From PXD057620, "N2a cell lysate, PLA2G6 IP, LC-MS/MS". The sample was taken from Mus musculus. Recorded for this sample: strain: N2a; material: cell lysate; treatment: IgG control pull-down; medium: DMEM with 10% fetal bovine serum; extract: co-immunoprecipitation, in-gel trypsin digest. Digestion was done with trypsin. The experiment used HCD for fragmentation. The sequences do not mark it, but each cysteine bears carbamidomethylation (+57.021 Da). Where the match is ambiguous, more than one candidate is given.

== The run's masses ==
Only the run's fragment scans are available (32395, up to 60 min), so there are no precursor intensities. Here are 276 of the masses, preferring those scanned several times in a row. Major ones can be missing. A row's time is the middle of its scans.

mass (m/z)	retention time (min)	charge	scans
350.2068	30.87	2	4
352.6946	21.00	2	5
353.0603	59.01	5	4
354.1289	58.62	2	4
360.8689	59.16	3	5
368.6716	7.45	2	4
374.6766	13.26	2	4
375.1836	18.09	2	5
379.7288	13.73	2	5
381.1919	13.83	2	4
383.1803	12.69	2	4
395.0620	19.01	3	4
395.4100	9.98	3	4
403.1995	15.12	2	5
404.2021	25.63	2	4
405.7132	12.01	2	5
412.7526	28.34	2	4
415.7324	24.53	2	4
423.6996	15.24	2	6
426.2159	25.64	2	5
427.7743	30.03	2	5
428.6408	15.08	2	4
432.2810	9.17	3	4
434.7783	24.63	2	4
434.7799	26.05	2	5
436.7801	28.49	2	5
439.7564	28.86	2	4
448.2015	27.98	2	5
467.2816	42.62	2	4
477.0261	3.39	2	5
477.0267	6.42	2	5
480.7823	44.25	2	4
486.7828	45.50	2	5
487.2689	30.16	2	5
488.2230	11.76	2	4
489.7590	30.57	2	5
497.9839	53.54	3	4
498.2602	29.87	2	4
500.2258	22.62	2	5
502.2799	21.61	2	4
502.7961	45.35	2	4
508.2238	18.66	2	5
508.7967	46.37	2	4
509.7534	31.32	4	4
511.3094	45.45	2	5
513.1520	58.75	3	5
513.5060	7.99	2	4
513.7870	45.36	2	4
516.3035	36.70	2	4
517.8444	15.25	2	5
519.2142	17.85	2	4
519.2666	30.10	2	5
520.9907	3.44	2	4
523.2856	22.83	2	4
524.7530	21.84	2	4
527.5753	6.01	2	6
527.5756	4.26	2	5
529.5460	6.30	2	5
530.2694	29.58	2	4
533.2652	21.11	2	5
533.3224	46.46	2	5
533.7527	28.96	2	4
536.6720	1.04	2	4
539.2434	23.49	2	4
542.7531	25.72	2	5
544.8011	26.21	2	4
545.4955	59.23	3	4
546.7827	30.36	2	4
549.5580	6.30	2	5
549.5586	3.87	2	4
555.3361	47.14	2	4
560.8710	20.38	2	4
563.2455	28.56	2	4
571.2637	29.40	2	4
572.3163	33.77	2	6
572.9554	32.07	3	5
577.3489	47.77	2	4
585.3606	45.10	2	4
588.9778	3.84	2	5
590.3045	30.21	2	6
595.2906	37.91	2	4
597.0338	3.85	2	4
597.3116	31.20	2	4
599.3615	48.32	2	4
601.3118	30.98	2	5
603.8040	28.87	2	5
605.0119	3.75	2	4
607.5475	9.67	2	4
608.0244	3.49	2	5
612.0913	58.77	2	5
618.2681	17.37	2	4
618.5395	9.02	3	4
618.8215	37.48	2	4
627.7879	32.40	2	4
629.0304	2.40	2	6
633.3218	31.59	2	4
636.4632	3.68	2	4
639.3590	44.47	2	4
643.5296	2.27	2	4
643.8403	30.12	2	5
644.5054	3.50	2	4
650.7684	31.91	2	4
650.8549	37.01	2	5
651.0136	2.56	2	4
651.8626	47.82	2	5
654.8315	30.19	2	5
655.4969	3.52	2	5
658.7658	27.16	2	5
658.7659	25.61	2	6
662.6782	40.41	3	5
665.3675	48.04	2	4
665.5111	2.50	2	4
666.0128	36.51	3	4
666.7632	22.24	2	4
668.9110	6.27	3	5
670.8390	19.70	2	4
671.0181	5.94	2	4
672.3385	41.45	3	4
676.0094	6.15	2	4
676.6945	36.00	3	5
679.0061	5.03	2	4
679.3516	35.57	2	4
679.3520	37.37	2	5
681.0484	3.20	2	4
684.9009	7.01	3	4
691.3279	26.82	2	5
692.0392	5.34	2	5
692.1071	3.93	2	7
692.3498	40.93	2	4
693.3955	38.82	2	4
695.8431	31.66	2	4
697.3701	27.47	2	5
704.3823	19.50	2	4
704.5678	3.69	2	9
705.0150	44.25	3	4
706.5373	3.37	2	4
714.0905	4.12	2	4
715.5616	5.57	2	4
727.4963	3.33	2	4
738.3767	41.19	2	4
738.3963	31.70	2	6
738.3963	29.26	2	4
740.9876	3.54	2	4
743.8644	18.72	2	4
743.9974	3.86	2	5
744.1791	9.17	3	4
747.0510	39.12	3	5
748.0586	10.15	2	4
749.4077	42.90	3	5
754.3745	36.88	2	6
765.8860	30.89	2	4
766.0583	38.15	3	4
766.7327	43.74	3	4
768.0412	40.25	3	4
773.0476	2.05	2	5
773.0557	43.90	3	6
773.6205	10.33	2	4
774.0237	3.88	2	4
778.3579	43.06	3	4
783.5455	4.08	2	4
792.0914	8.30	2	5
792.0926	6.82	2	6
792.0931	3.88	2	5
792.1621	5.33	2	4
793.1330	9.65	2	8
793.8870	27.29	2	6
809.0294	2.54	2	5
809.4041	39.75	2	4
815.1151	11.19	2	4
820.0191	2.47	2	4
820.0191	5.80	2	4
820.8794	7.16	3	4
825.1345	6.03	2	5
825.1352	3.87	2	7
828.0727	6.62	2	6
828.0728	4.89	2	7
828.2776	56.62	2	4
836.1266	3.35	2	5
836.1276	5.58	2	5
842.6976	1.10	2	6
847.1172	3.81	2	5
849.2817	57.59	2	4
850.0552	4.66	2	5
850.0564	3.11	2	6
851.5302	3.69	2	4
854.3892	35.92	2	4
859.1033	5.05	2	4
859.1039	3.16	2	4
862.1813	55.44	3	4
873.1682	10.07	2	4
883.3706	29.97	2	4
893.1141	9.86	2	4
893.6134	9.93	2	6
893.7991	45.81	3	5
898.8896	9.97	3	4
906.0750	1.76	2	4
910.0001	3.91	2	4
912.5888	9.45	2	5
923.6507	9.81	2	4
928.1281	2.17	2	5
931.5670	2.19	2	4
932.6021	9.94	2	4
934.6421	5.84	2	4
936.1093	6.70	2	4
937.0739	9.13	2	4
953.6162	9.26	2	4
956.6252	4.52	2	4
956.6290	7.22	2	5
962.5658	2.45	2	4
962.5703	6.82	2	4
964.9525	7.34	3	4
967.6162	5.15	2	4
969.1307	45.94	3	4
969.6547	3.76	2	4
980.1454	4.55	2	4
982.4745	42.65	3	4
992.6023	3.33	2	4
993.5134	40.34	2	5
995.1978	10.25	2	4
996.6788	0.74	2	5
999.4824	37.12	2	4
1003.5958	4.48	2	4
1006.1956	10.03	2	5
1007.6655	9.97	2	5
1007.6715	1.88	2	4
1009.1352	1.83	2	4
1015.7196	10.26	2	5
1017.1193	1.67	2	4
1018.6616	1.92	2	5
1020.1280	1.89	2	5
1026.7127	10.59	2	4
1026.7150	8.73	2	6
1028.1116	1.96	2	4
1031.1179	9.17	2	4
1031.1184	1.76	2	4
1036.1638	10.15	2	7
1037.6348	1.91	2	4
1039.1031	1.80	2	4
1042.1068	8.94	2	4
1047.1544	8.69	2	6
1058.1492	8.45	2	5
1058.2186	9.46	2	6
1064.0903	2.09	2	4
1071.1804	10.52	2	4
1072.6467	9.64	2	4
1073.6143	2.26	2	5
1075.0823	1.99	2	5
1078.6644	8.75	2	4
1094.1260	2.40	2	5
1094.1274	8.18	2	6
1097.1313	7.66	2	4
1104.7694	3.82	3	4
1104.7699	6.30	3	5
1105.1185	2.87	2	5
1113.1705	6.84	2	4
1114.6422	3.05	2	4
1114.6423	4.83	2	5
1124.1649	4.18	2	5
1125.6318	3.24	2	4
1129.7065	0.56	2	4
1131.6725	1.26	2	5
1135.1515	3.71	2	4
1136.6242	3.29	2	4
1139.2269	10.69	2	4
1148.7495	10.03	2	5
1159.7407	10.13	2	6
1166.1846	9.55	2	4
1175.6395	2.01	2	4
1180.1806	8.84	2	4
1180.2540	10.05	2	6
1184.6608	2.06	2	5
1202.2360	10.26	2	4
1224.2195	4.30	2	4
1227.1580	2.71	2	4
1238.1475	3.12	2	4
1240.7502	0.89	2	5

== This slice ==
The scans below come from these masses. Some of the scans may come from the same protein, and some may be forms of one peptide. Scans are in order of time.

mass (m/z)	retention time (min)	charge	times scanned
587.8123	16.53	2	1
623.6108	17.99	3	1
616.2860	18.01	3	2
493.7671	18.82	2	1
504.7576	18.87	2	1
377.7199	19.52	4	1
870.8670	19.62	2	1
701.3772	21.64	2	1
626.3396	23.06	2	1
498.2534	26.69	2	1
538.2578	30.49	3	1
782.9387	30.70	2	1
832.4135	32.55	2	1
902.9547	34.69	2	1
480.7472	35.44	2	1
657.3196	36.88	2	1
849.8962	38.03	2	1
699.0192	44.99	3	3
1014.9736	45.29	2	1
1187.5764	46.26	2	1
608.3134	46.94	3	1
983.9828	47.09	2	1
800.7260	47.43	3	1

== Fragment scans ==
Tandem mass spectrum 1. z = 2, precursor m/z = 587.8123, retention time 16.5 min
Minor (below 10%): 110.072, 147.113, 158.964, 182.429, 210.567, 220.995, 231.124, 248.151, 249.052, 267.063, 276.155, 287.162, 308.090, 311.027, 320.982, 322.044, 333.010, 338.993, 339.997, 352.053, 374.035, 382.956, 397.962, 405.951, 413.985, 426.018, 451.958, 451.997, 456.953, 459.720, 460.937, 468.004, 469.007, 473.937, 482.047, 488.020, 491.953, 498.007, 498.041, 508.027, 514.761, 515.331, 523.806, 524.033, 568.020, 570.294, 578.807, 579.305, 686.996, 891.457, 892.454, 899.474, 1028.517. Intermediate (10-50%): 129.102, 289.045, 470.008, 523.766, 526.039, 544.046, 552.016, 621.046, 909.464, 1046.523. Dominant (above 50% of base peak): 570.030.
ID: KHQQLLEEK with a sodium ion in place of a proton (+21.982 Da) (unlocalised) (confidence 0.90)
Protein: Myosin-10 (Myh10, Q61879)
Peak annotations:
523.77 y8^2+
909.46 y7
1046.52 y8
129.10 y1-H2O
110.07 imm. H
514.76 b8^2+
579.31 p-NH3^2+
147.11 y1
578.81 p-H2O^2+
1028.52 b8
899.47 b7
276.16 y2
891.46 y7-H2O
248.15 b2-H2O

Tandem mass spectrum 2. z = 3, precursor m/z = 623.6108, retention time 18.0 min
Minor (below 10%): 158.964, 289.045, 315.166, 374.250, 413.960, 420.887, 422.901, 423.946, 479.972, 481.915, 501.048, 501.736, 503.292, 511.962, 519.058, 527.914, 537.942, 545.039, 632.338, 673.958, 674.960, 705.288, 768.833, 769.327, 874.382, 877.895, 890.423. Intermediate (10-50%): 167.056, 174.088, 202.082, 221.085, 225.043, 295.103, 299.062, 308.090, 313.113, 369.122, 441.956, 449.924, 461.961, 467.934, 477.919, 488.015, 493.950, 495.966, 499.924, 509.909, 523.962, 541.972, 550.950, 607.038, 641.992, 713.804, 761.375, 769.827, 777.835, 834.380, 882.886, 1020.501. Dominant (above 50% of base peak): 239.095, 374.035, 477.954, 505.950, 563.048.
ID: NSLQEQQEEEEEARK plus a sodium ion in place of a proton (+21.982 Da), site not determined (confidence 0.90)
Protein: Myosin-10 (Myh10, Q61879)
Peak annotations:
777.84 y12^2+
834.38 y13^2+
202.08 b2
174.09 a2
713.80 y11^2+
769.83 y12-NH3^2+ iso1
761.38 y6
769.33 y12-NH3^2+
890.42 y7
705.29 y11-NH3^2+
374.25 y3
632.34 y5
877.90 y14^2+
315.17 b3
768.83 y12-H2O^2+
503.29 y4

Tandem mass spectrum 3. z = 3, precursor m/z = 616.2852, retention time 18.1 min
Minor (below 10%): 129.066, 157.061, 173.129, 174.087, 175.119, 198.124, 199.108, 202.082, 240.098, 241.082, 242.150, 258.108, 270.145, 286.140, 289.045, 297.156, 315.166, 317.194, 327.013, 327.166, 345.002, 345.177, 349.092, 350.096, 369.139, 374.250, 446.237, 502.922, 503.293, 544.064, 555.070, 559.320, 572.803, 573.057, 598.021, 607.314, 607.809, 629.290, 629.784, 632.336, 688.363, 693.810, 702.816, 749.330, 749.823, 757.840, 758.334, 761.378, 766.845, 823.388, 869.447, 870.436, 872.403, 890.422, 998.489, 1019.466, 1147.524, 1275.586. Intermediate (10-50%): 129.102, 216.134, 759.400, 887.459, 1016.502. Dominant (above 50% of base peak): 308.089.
Relative to scan 2, the neutral mass is about 21.98 Da lighter. Shared peaks include that scan's b2, b3, y3, y4, y5, y6 and y7. Shifted by that mass, divided by the ion's charge: that scan's y11^2+ to 702.82, y12^2+ to 766.85, y13^2+ to 823.39.
ID: NSLQEQQEEEEEARK (confidence 0.99)
Protein: Myosin-10 (Myh10, Q61879)
Peak annotations:
129.10 y1-H2O
758.33 y12-NH3^2+
202.08 b2
174.09 a2
757.84 y12-H2O^2+
761.38 y6
702.82 y11^2+
890.42 y7
766.85 y12^2+
823.39 y13^2+
1019.47 y8
629.78 y10-NH3^2+
315.17 b3
693.81 y11-H2O^2+
632.34 y5
374.25 y3
297.16 b3-H2O
1147.52 y9
503.29 y4
629.29 y10-H2O^2+
872.40 y7-H2O
1275.59 y10
Further peaks fit a co-eluting peptide: SKEQAELEAAR/2 at m/z 616.32, with y1 175.12, b2 216.13, y3 317.19, b3 345.18, y4 446.24, y5 559.32, y6 688.36, y7 759.40, y8 887.46, y9 1016.50

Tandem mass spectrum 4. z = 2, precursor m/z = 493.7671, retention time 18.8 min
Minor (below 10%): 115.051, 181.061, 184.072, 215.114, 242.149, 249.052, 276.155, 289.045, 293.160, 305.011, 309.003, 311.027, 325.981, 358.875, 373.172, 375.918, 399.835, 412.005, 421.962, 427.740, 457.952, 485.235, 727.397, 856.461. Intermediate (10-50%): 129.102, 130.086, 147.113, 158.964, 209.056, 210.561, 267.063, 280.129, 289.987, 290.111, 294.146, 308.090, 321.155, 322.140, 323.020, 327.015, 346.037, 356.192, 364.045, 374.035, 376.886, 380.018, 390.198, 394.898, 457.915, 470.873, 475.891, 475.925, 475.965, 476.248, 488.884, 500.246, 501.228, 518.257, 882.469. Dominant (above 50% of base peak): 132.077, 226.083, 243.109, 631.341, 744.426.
ID: NQILQNEK (confidence 0.99)
Protein: Myosin-10 (Myh10, Q61879)
Peak annotations:
631.34 y5
243.11 b2
744.43 y6
226.08 b2-NH3
390.20 y3
356.19 b3
518.26 y4
501.23 y4-NH3
147.11 y1
129.10 y1-H2O
500.25 y4-H2O
130.09 y1-NH3
485.24 LQNE internal
373.17 y3-NH3
242.15 QI internal
276.16 y2
427.74 y7-H2O^2+
215.11 a2
727.40 y6-NH3

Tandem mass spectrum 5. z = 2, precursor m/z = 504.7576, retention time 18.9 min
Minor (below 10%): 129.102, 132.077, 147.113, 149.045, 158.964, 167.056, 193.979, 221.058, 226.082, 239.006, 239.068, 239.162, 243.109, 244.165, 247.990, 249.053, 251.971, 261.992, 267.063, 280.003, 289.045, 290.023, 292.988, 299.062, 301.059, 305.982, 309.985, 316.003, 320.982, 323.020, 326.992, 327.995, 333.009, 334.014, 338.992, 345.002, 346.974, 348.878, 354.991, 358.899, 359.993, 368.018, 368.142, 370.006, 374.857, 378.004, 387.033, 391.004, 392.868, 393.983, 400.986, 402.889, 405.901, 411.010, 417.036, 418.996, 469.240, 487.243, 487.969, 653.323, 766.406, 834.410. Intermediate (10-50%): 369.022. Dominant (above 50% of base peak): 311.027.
ID: NQILQNEK with a sodium ion in place of a proton (+21.982 Da); the site is not settled (confidence 0.25)
Protein: Myosin-10 (Myh10, Q61879), if the peptide is right
Peak annotations:
766.41 y6
243.11 b2
129.10 y1-H2O
653.32 y5
226.08 b2-NH3
147.11 y1

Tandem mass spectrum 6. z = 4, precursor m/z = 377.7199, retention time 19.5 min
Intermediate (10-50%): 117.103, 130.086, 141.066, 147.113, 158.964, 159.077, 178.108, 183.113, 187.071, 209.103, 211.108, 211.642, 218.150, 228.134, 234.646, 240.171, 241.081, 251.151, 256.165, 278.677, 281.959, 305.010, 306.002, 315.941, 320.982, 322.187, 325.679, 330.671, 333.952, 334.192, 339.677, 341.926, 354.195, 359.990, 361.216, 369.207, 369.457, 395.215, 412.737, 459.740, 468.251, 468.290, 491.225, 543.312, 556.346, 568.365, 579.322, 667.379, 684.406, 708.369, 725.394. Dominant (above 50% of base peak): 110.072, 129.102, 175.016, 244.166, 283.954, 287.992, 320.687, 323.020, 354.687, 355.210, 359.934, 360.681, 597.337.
ID: KKLDAQVQELHAK (confidence 0.99)
Protein: Myosin-10 (Myh10, Q61879)
Peak annotations:
354.69 y6-NH3^2+
129.10 b2^2+
110.07 imm. H
597.34 y5
355.21 y3
218.15 y2
147.11 y1
708.37 y6-NH3
468.29 y4
278.68 b5^2+
354.20 y6-H2O^2+
130.09 y1-NH3
579.32 y5-H2O
725.39 y6
178.11 y3^2+
684.41 b6
322.19 LHA internal
240.17 b2-NH3
334.19 b6-NH3^2+
667.38 b6-NH3
556.35 b5
412.74 y7^2+
468.25 y8-NH3^2+

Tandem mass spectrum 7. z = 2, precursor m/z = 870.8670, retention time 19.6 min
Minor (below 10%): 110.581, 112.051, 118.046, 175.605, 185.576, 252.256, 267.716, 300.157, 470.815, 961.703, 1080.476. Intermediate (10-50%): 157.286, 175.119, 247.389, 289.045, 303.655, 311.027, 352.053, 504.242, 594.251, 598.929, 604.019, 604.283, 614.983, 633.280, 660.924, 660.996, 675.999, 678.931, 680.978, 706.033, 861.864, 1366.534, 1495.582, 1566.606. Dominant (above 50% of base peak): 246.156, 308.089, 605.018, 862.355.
ID: NSLQEQQEEEEEAR plus a sodium ion in place of a proton (+21.982 Da), site not determined (confidence 0.40)
Protein: Myosin-10 (Myh10, Q61879), if the peptide is right
Peak annotations:
862.36 p-NH3^2+
246.16 y2
861.86 p-H2O^2+
175.12 y1
1495.58 b12
504.24 y4
1366.53 b11
594.25 b5
633.28 y5
1566.61 b13

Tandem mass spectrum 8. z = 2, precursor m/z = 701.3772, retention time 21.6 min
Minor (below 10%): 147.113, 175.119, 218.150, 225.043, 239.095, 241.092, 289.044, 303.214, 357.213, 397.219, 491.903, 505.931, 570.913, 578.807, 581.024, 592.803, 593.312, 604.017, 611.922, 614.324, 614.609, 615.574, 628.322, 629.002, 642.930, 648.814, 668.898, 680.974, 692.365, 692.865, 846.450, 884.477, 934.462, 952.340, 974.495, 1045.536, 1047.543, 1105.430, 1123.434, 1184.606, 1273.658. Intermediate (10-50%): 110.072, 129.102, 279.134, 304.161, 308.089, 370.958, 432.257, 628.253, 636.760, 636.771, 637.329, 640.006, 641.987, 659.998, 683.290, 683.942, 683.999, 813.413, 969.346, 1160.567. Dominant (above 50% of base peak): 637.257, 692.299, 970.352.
ID: KLDAQVQELHAK, carrying a sodium ion in place of a proton (+21.982 Da) at an undetermined site (confidence 0.90)
Protein: Myosin-10 (Myh10, Q61879)
Peak annotations:
129.10 y1-H2O
637.33 y11^2+
1160.57 y10
110.07 imm. H
592.80 b10^2+
1045.54 y9
628.32 b11^2+
218.15 y2
692.87 p-NH3^2+
692.37 p-H2O^2+
1184.61 b10
846.45 y7
1273.66 y11
147.11 y1
934.46 b8
1047.54 b9
974.50 y8
357.21 b3

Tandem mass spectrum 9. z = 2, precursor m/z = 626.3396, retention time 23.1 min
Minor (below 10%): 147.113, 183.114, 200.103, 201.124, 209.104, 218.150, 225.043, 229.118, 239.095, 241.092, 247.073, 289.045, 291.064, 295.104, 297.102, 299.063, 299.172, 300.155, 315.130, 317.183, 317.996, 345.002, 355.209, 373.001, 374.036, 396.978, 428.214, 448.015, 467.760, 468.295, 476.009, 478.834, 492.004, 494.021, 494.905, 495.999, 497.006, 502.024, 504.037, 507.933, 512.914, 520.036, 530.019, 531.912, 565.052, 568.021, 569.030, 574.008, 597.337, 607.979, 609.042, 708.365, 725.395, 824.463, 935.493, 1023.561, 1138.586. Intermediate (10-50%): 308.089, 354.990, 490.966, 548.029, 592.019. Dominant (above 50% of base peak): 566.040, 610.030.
Relative to scan 6, the neutral mass is about 256.19 Da lighter. Recurring here: that scan's y1, y2, y3, y4, y5 and y6. Moved by the same mass: that scan's b5 to 300.16 (b3 here), b6 to 428.21 (b4 here).
ID: LDAQVQELHAK (confidence 0.90)
Protein: Myosin-10 (Myh10, Q61879)
Peak annotations:
824.46 y7
229.12 b2
725.40 y6
355.21 y3
1023.56 y9
201.12 a2
708.37 y6-NH3
597.34 y5
218.15 y2
428.21 b4
300.16 b3
468.30 y4
935.49 y8-NH3
467.76 y8-H2O^2+
299.17 y5^2+
1138.59 y10
147.11 y1

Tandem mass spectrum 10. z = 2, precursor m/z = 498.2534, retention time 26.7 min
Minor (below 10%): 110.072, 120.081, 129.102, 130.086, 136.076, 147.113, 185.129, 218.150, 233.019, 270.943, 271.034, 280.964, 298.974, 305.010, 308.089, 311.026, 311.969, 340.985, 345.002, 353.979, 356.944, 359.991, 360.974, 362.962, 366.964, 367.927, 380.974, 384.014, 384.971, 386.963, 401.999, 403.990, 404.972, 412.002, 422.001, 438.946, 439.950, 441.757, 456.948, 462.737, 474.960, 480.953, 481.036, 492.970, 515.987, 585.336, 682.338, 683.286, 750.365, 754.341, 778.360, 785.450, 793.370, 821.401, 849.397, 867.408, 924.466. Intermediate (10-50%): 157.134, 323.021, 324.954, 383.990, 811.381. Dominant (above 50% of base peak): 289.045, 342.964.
ID: ALEEALEAK with a sodium ion in place of a proton (+21.982 Da); the site is not settled (confidence 0.40)
Protein: Myosin-10 (Myh10, Q61879) (or a close relative), if the peptide is right
Peak annotations:
157.13 a2
811.38 y7
129.10 y1-H2O
778.36 b7
218.15 y2
147.11 y1
130.09 y1-NH3
185.13 b2
462.74 y8^2+
750.37 a7
682.34 y6
793.37 y7-H2O
924.47 y8
821.40 a8
849.40 b8

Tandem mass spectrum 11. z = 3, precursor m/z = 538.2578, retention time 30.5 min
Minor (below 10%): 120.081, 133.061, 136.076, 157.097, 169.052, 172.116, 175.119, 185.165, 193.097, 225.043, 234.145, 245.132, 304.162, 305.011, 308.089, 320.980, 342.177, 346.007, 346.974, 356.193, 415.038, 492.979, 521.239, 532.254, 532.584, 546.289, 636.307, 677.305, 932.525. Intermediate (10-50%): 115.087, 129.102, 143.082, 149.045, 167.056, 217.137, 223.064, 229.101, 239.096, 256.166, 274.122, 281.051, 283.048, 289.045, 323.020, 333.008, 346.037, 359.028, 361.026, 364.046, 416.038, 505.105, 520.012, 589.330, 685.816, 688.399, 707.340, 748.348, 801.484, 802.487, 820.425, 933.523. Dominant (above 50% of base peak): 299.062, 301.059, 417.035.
ID: NKQEVMISDLEER and a sodium ion in place of a proton (+21.982 Da), position not fixed by the fragments (confidence 0.40)
Protein: Myosin-10 (Myh10, Q61879), if the peptide is right
Peak annotations:
748.35 y6
685.82 y11^2+
546.29 y4
175.12 y1
304.16 y2
532.58 p-NH3^3+
532.25 p-H2O^3+
677.31 y11-NH3^2+

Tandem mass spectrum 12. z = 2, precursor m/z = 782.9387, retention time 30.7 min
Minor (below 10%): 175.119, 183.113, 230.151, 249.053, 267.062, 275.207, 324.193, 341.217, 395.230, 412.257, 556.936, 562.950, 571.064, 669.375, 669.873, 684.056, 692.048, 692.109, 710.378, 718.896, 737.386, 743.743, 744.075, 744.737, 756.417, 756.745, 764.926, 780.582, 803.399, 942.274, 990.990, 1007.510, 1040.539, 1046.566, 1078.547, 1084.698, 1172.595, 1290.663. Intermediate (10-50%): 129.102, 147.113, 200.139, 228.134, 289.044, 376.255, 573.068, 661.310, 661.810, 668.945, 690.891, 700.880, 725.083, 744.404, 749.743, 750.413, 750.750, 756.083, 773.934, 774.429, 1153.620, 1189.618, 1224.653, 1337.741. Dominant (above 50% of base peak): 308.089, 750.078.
ID: QVLALQSQLADTKK, carrying a sodium ion in place of a proton (+21.982 Da) at an undetermined site (confidence 0.90)
Protein: Myosin-10 (Myh10, Q61879)
Peak annotations:
774.43 p-NH3^2+
773.93 p-H2O^2+
1189.62 b11
200.14 a2
228.13 b2
376.26 y3
129.10 y1-H2O
147.11 y1
1337.74 y12
1153.62 y10
1224.65 y11
700.88 b13-H2O^2+
341.22 b3
1172.60 b11-NH3
324.19 b3-NH3
669.87 y12^2+ iso1
1040.54 y9
669.38 y12^2+
412.26 b4
275.21 y2
395.23 b4-NH3
1290.66 b12

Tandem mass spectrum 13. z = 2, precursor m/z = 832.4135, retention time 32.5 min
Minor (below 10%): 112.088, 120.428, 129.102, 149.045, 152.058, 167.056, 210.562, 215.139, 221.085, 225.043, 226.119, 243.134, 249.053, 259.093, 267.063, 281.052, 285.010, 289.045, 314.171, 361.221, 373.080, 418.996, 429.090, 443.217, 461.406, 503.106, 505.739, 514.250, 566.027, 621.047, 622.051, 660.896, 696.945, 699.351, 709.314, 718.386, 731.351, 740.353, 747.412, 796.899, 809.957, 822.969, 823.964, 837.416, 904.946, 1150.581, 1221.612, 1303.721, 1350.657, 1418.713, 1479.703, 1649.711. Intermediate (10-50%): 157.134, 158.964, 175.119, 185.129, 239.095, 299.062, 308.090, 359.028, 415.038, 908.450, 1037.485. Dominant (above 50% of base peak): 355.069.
ID: ALEEALEAKEEFER (confidence 0.99)
Protein: Myosin-10 (Myh10, Q61879)
Peak annotations:
1037.49 y8
908.45 y7
157.13 a2
175.12 y1
185.13 b2
837.42 y6
1150.58 y9
514.25 b5
1350.66 y11
443.22 b4
1221.61 y10
740.35 y12^2+
709.31 y5
314.17 b3
1479.70 y12
796.90 y13^2+
731.35 y12-H2O^2+
112.09 imm. R-NH3

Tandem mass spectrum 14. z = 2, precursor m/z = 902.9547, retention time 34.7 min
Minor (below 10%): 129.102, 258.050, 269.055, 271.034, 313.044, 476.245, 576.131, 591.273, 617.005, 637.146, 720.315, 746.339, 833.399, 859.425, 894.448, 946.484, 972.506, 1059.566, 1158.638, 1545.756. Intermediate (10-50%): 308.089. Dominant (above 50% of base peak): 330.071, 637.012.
ID: KMEEEVLLLEDQNSK (confidence 0.90)
Protein: Myosin-10 (Myh10, Q61879)
Peak annotations:
946.48 y8
129.10 y1-H2O
1059.57 y9
833.40 y7
720.32 y6
591.27 y5
972.51 b8
746.34 b6
894.45 p-NH3^2+
1158.64 y10
1545.76 y13
859.43 b7
476.25 y4

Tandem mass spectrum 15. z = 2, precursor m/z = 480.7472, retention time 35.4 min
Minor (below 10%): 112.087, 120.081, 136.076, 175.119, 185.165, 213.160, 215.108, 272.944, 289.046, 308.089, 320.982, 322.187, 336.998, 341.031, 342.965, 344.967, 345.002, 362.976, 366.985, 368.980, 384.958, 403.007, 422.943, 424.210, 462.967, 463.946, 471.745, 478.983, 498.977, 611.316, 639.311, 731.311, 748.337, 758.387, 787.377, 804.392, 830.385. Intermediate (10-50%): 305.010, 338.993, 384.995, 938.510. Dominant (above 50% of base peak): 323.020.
ID: IVFQEFR with a sodium ion in place of a proton (+21.982 Da); the site is not settled (confidence 0.40)
Protein: Myosin-10 (Myh10, Q61879) (or a close relative), if the peptide is right
Peak annotations:
322.19 y2
175.12 y1
611.32 a5
639.31 b5
185.17 a2
731.31 y5-NH3
830.39 y6-NH3
213.16 b2
120.08 imm. F
112.09 imm. R-NH3
748.34 y5
424.21 y6^2+
471.75 p-H2O^2+

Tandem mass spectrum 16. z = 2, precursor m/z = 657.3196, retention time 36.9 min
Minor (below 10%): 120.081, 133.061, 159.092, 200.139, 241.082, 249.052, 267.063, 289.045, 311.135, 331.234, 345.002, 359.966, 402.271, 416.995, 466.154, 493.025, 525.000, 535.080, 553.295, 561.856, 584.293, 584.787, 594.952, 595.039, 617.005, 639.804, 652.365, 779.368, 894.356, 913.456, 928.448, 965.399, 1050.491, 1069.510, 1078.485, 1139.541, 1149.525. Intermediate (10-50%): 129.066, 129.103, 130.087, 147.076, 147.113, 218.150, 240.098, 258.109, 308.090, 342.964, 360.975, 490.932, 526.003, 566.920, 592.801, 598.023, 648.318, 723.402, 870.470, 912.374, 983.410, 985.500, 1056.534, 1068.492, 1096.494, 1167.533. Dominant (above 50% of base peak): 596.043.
ID: EQADFAVEALAK plus a sodium ion in place of a proton (+21.982 Da), site not determined (confidence 0.90)
Protein: Myosin-10 (Myh10, Q61879)
Peak annotations:
1056.53 y10
648.32 p-H2O^2+
147.11 y1
218.15 y2
240.10 b2-H2O
129.10 y1-H2O
983.41 b9
258.11 b2
130.09 y1-NH3
1096.49 b10
870.47 y8
1167.53 b11
1068.49 a10
985.50 y9
592.80 y11^2+
723.40 y7
912.37 b8
584.29 y11-NH3^2+
1078.49 b10-H2O
965.40 b9-H2O
1139.54 a11
894.36 b8-H2O
120.08 imm. F
311.14 b3-H2O
200.14 y2-H2O
402.27 y4
331.23 y3
1149.53 b11-H2O
652.37 y6
241.08 b2-NH3
553.30 y5

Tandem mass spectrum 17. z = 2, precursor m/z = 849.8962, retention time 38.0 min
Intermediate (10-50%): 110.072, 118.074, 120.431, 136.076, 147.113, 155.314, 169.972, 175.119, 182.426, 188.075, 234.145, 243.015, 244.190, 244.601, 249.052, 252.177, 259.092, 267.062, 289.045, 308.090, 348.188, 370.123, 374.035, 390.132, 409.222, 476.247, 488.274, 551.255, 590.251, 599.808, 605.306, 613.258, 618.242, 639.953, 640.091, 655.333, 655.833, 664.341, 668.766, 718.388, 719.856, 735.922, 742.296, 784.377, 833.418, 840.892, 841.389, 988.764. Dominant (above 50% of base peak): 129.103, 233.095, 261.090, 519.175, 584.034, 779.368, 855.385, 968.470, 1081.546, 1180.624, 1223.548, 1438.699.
ID: MEEEVLLLEDQNSK plus a sodium ion in place of a proton (+21.982 Da), site not determined (confidence 0.90)
Protein: Myosin-10 (Myh10, Q61879)
Peak annotations:
1081.55 y9
261.09 b2
968.47 y8
129.10 y1-H2O
855.39 y7
233.10 a2
519.18 b4
1180.62 y10
1223.55 b10
1438.70 y12
719.86 y12^2+
234.15 y2
390.13 b3
147.11 y1
742.30 y6
841.39 p-NH3^2+
784.38 y13^2+
348.19 y3
618.24 b5
655.83 y11^2+ iso1
840.89 p-H2O^2+
476.25 y4
590.25 a5
655.33 y11^2+
613.26 y5
259.09 EE internal

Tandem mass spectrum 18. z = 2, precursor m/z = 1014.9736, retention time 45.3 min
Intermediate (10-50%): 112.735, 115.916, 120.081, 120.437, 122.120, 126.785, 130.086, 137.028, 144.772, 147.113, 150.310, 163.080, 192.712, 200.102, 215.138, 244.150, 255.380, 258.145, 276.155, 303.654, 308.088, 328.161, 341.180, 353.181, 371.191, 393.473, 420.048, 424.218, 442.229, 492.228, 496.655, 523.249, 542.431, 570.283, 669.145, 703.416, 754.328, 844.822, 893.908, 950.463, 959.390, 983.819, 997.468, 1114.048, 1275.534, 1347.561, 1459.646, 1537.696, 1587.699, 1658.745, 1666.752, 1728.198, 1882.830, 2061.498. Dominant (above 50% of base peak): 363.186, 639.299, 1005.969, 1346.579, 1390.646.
ID: ELQAQIAELQEDFESEK plus a sodium ion in place of a proton (+21.982 Da), site not determined (confidence 0.90)
Protein: Myosin-10 (Myh10, Q61879)
Peak annotations:
1005.97 p-H2O^2+
1346.58 y11
639.30 y5
1390.65 b12
363.19 y3
371.19 b3
147.11 y1
1459.65 y12
424.22 b4-H2O
353.18 b3-H2O
1658.75 y14
1587.70 y13
893.91 y15^2+
492.23 y4
1882.83 b16
1666.75 b14
120.08 imm. F
950.46 y16^2+
130.09 y1-NH3
215.14 a2
442.23 b4
200.10 QA internal
570.28 b5
276.16 y2
328.16 QAQ internal
1537.70 b13
1275.53 y10
754.33 y6
258.15 y2-H2O

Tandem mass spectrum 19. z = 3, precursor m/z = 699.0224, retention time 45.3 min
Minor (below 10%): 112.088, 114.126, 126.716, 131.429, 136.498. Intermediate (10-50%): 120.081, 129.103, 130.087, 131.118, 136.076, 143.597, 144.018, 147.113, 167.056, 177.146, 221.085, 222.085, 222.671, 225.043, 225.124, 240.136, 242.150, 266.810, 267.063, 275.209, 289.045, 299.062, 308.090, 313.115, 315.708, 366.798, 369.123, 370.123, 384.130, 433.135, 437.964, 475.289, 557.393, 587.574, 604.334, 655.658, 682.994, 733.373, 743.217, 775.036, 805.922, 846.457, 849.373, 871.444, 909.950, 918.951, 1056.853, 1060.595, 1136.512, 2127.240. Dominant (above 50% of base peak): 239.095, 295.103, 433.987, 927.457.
ID: LQNELDNVSTLLEEAEKK and a sodium ion in place of a proton (+21.982 Da), position not fixed by the fragments (confidence 0.90)
Protein: Myosin-10 (Myh10, Q61879)
Peak annotations:
927.46 y16^2+
242.15 b2
129.10 y1-H2O
846.46 y7
275.21 y2
147.11 y1
225.12 b2-NH3
733.37 y6
849.37 b7
805.92 y14^2+
130.09 y1-NH3
1060.60 y9
475.29 y4
1136.51 b10
604.33 y5
918.95 y16-NH3^2+

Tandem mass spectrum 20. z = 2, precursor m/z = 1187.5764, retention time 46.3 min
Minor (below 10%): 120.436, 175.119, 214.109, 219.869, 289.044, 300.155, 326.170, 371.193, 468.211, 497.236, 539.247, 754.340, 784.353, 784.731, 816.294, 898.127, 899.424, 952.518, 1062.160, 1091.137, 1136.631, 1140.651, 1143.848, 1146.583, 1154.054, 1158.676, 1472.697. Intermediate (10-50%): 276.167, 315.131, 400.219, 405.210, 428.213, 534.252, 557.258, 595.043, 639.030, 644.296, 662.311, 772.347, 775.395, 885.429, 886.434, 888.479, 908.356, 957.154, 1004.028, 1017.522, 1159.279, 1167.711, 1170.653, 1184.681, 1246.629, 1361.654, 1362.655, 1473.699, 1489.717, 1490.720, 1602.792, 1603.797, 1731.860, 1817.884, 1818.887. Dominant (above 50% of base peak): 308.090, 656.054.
ID: DAAGLESQLQDTQELLQEETR (confidence 0.99)
Protein: Myosin-10 (Myh10, Q61879)
Peak annotations:
662.31 y5
1490.72 y12 iso1
775.40 y6
1362.66 y11 iso1
534.25 y4
1489.72 y12
315.13 b4
1246.63 y10
1361.65 y11
1603.80 y13 iso1
888.48 y7
1818.89 y15 iso1
1017.52 y8
276.17 y2
405.21 y3
400.22 a5
557.26 b6
1602.79 y13
428.21 b5
644.30 b7
886.43 b9 iso1
1817.88 y15
1473.70 y12-NH3 iso1
885.43 b9
772.35 b8
371.19 QEL internal
1472.70 y12-NH3
175.12 y1
754.34 b8-H2O
300.16 GLE internal
539.25 b6-H2O

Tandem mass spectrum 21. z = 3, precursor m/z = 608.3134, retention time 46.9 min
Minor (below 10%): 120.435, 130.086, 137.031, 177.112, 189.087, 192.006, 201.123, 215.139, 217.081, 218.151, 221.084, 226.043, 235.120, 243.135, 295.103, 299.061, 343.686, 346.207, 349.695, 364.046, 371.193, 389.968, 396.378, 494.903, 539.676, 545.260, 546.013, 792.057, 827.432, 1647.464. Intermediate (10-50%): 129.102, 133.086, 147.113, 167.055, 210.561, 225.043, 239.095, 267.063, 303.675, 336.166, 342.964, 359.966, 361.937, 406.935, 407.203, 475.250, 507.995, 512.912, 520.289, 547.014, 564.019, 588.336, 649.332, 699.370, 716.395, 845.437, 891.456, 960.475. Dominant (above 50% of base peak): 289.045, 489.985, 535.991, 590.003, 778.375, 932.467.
ID: (+26)-HATALEELSEQLEQAK (confidence 0.80)
Protein: Myosin-10 (Myh10, Q61879), if the peptide is right
Peak annotations:
778.38 b7
932.47 y8
649.33 b6
520.29 b5
588.34 y5
475.25 y4
407.20 b4
716.40 y6
699.37 y6-NH3
147.11 y1
845.44 y7
891.46 b8
336.17 b3
129.10 y1-H2O
960.48 b9-H2O
218.15 y2
235.12 b2
545.26 b10-H2O^2+
371.19 EQL internal
349.70 y6-H2O^2+
346.21 y3
827.43 y7-H2O
130.09 y1-NH3
201.12 y2-NH3

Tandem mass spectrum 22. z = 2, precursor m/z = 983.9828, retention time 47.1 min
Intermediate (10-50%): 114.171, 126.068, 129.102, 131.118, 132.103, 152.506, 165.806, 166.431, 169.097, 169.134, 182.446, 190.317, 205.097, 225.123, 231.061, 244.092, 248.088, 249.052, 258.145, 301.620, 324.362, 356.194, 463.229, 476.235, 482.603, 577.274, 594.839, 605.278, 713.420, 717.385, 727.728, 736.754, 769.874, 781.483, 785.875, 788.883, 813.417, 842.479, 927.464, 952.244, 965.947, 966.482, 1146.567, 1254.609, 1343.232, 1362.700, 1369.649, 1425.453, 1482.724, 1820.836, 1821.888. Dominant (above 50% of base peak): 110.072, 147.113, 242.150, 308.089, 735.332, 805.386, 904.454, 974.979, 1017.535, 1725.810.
Against scan 19, this peptide measures about 128.09 Da lighter. The peaks in common include scan 19's b2 and y1. Shifted by that mass: scan 19's y5 to 476.24 (y4 here), y6 to 605.28 (y5 here).
ID: LQNELDNVSTLLEEAEK plus a sodium ion in place of a proton (+21.982 Da), site not determined (confidence 0.90)
Protein: Myosin-10 (Myh10, Q61879)
Peak annotations:
242.15 b2
147.11 y1
974.98 p-H2O^2+
1725.81 y15
735.33 b6
1369.65 y12
129.10 y1-H2O
476.24 y4
1362.70 b12
258.15 y2-H2O
1482.72 y13
1820.84 b16
356.19 b3
225.12 b2-NH3
605.28 y5

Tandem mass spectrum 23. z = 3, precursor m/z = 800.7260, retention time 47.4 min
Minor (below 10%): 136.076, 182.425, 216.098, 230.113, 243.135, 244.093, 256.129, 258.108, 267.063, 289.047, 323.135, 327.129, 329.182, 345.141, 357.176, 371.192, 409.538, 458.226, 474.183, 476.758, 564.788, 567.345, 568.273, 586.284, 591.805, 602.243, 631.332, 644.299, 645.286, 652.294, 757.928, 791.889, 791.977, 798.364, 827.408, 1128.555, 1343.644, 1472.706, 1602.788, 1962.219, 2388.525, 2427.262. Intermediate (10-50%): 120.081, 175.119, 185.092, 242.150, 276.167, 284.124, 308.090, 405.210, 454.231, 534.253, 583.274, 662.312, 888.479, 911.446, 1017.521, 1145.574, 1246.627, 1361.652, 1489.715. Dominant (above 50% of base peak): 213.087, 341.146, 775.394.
Relative to scan 20, this peptide measures about 26.02 Da heavier. The peaks in common include scan 20's y5, y6, y7, y8, y10, y11, y12 and y13. Shifted by that mass: scan 20's b4 to 341.15, b5 to 454.23, b6 to 583.27, b8 to 798.36, b9 to 911.45.
ID: (+26)-DAAGLESQLQDTQELLQEETR (confidence 0.90)
Protein: Myosin-10 (Myh10, Q61879)
Peak annotations:
341.15 b4
213.09 b2
775.39 y6
662.31 y5
1017.52 y8
284.12 b3
888.48 y7
185.09 a2
454.23 b5
534.25 y4
276.17 y2
1145.57 y9
583.27 b6
1361.65 y11
175.12 y1
1246.63 y10
1489.72 y12
911.45 b9
242.15 QL internal
405.21 y3
345.14 ESQ internal
258.11 QE internal
216.10 SQ internal
230.11 TQ internal
644.30 y5-H2O
458.23 LESQ internal
327.13 ESQ-H2O internal
256.13 a3
1343.64 y11-H2O
243.14 LE internal
323.14 b4-H2O
798.36 b8
357.18 LQD internal
474.18 DTQE internal
244.09 QD internal
1602.79 y13
652.29 b7-H2O
329.18 SQL internal
645.29 y5-NH3
371.19 QEL internal
1128.56 y9-NH3

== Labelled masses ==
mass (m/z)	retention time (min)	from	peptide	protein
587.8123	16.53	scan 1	KHQQLLEEK + a sodium ion in place of a proton (+21.982 Da) (site open)	Myh10
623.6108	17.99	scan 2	NSLQEQQEEEEEARK with a sodium ion in place of a proton (+21.982 Da) (unlocalised)	Myh10
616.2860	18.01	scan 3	NSLQEQQEEEEEARK	Myh10
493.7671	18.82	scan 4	NQILQNEK	Myh10
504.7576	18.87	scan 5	NQILQNEK plus a sodium ion in place of a proton (+21.982 Da), site not determined (only a guess)	Myh10, if the peptide is right
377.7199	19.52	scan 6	KKLDAQVQELHAK	Myh10
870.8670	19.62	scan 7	NSLQEQQEEEEEAR and a sodium ion in place of a proton (+21.982 Da), position not fixed by the fragments (only a guess)	Myh10, if the peptide is right
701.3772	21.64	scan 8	KLDAQVQELHAK with a sodium ion in place of a proton (+21.982 Da) (unlocalised)	Myh10
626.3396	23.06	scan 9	LDAQVQELHAK	Myh10
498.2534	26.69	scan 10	ALEEALEAK and a sodium ion in place of a proton (+21.982 Da), position not fixed by the fragments (only a guess)	Myh10 (or a close relative), if the peptide is right
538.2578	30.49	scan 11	NKQEVMISDLEER and a sodium ion in place of a proton (+21.982 Da), position not fixed by the fragments (only a guess)	Myh10, if the peptide is right
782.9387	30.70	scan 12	QVLALQSQLADTKK + a sodium ion in place of a proton (+21.982 Da) (site open)	Myh10
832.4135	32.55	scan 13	ALEEALEAKEEFER	Myh10
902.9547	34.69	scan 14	KMEEEVLLLEDQNSK	Myh10
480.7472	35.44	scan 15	IVFQEFR + a sodium ion in place of a proton (+21.982 Da) (site open) (only a guess)	Myh10 (or a close relative), if the peptide is right
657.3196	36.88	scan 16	EQADFAVEALAK + a sodium ion in place of a proton (+21.982 Da) (site open)	Myh10
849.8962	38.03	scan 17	MEEEVLLLEDQNSK plus a sodium ion in place of a proton (+21.982 Da), site not determined	Myh10
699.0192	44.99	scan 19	LQNELDNVSTLLEEAEKK, carrying a sodium ion in place of a proton (+21.982 Da) at an undetermined site	Myh10
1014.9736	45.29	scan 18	ELQAQIAELQEDFESEK with a sodium ion in place of a proton (+21.982 Da) (unlocalised)	Myh10
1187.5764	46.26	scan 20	DAAGLESQLQDTQELLQEETR	Myh10
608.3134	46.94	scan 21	(+26)-HATALEELSEQLEQAK (uncertain)	Myh10, if the peptide is right
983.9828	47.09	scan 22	LQNELDNVSTLLEEAEK, carrying a sodium ion in place of a proton (+21.982 Da) at an undetermined site	Myh10
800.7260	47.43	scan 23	(+26)-DAAGLESQLQDTQELLQEETR	Myh10

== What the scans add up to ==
- Scans 1, 2, 3, 4, 6, 8, 9, 12, 13, 14, 16, 17, 18, 19, 20, 22 and 23: 15 peptides of Myosin-10 (Myh10, Q61879). These scans cover residues 415-426, 881-889, 938-945, 982-996, 1115-1131, 1255-1267, 1285-1302, 1309-1329, 1346-1360, 1365-1378 and 1491-1504 of its 1976 residues. Scans 5, 7, 10, 11, 15 and 21 may belong here too.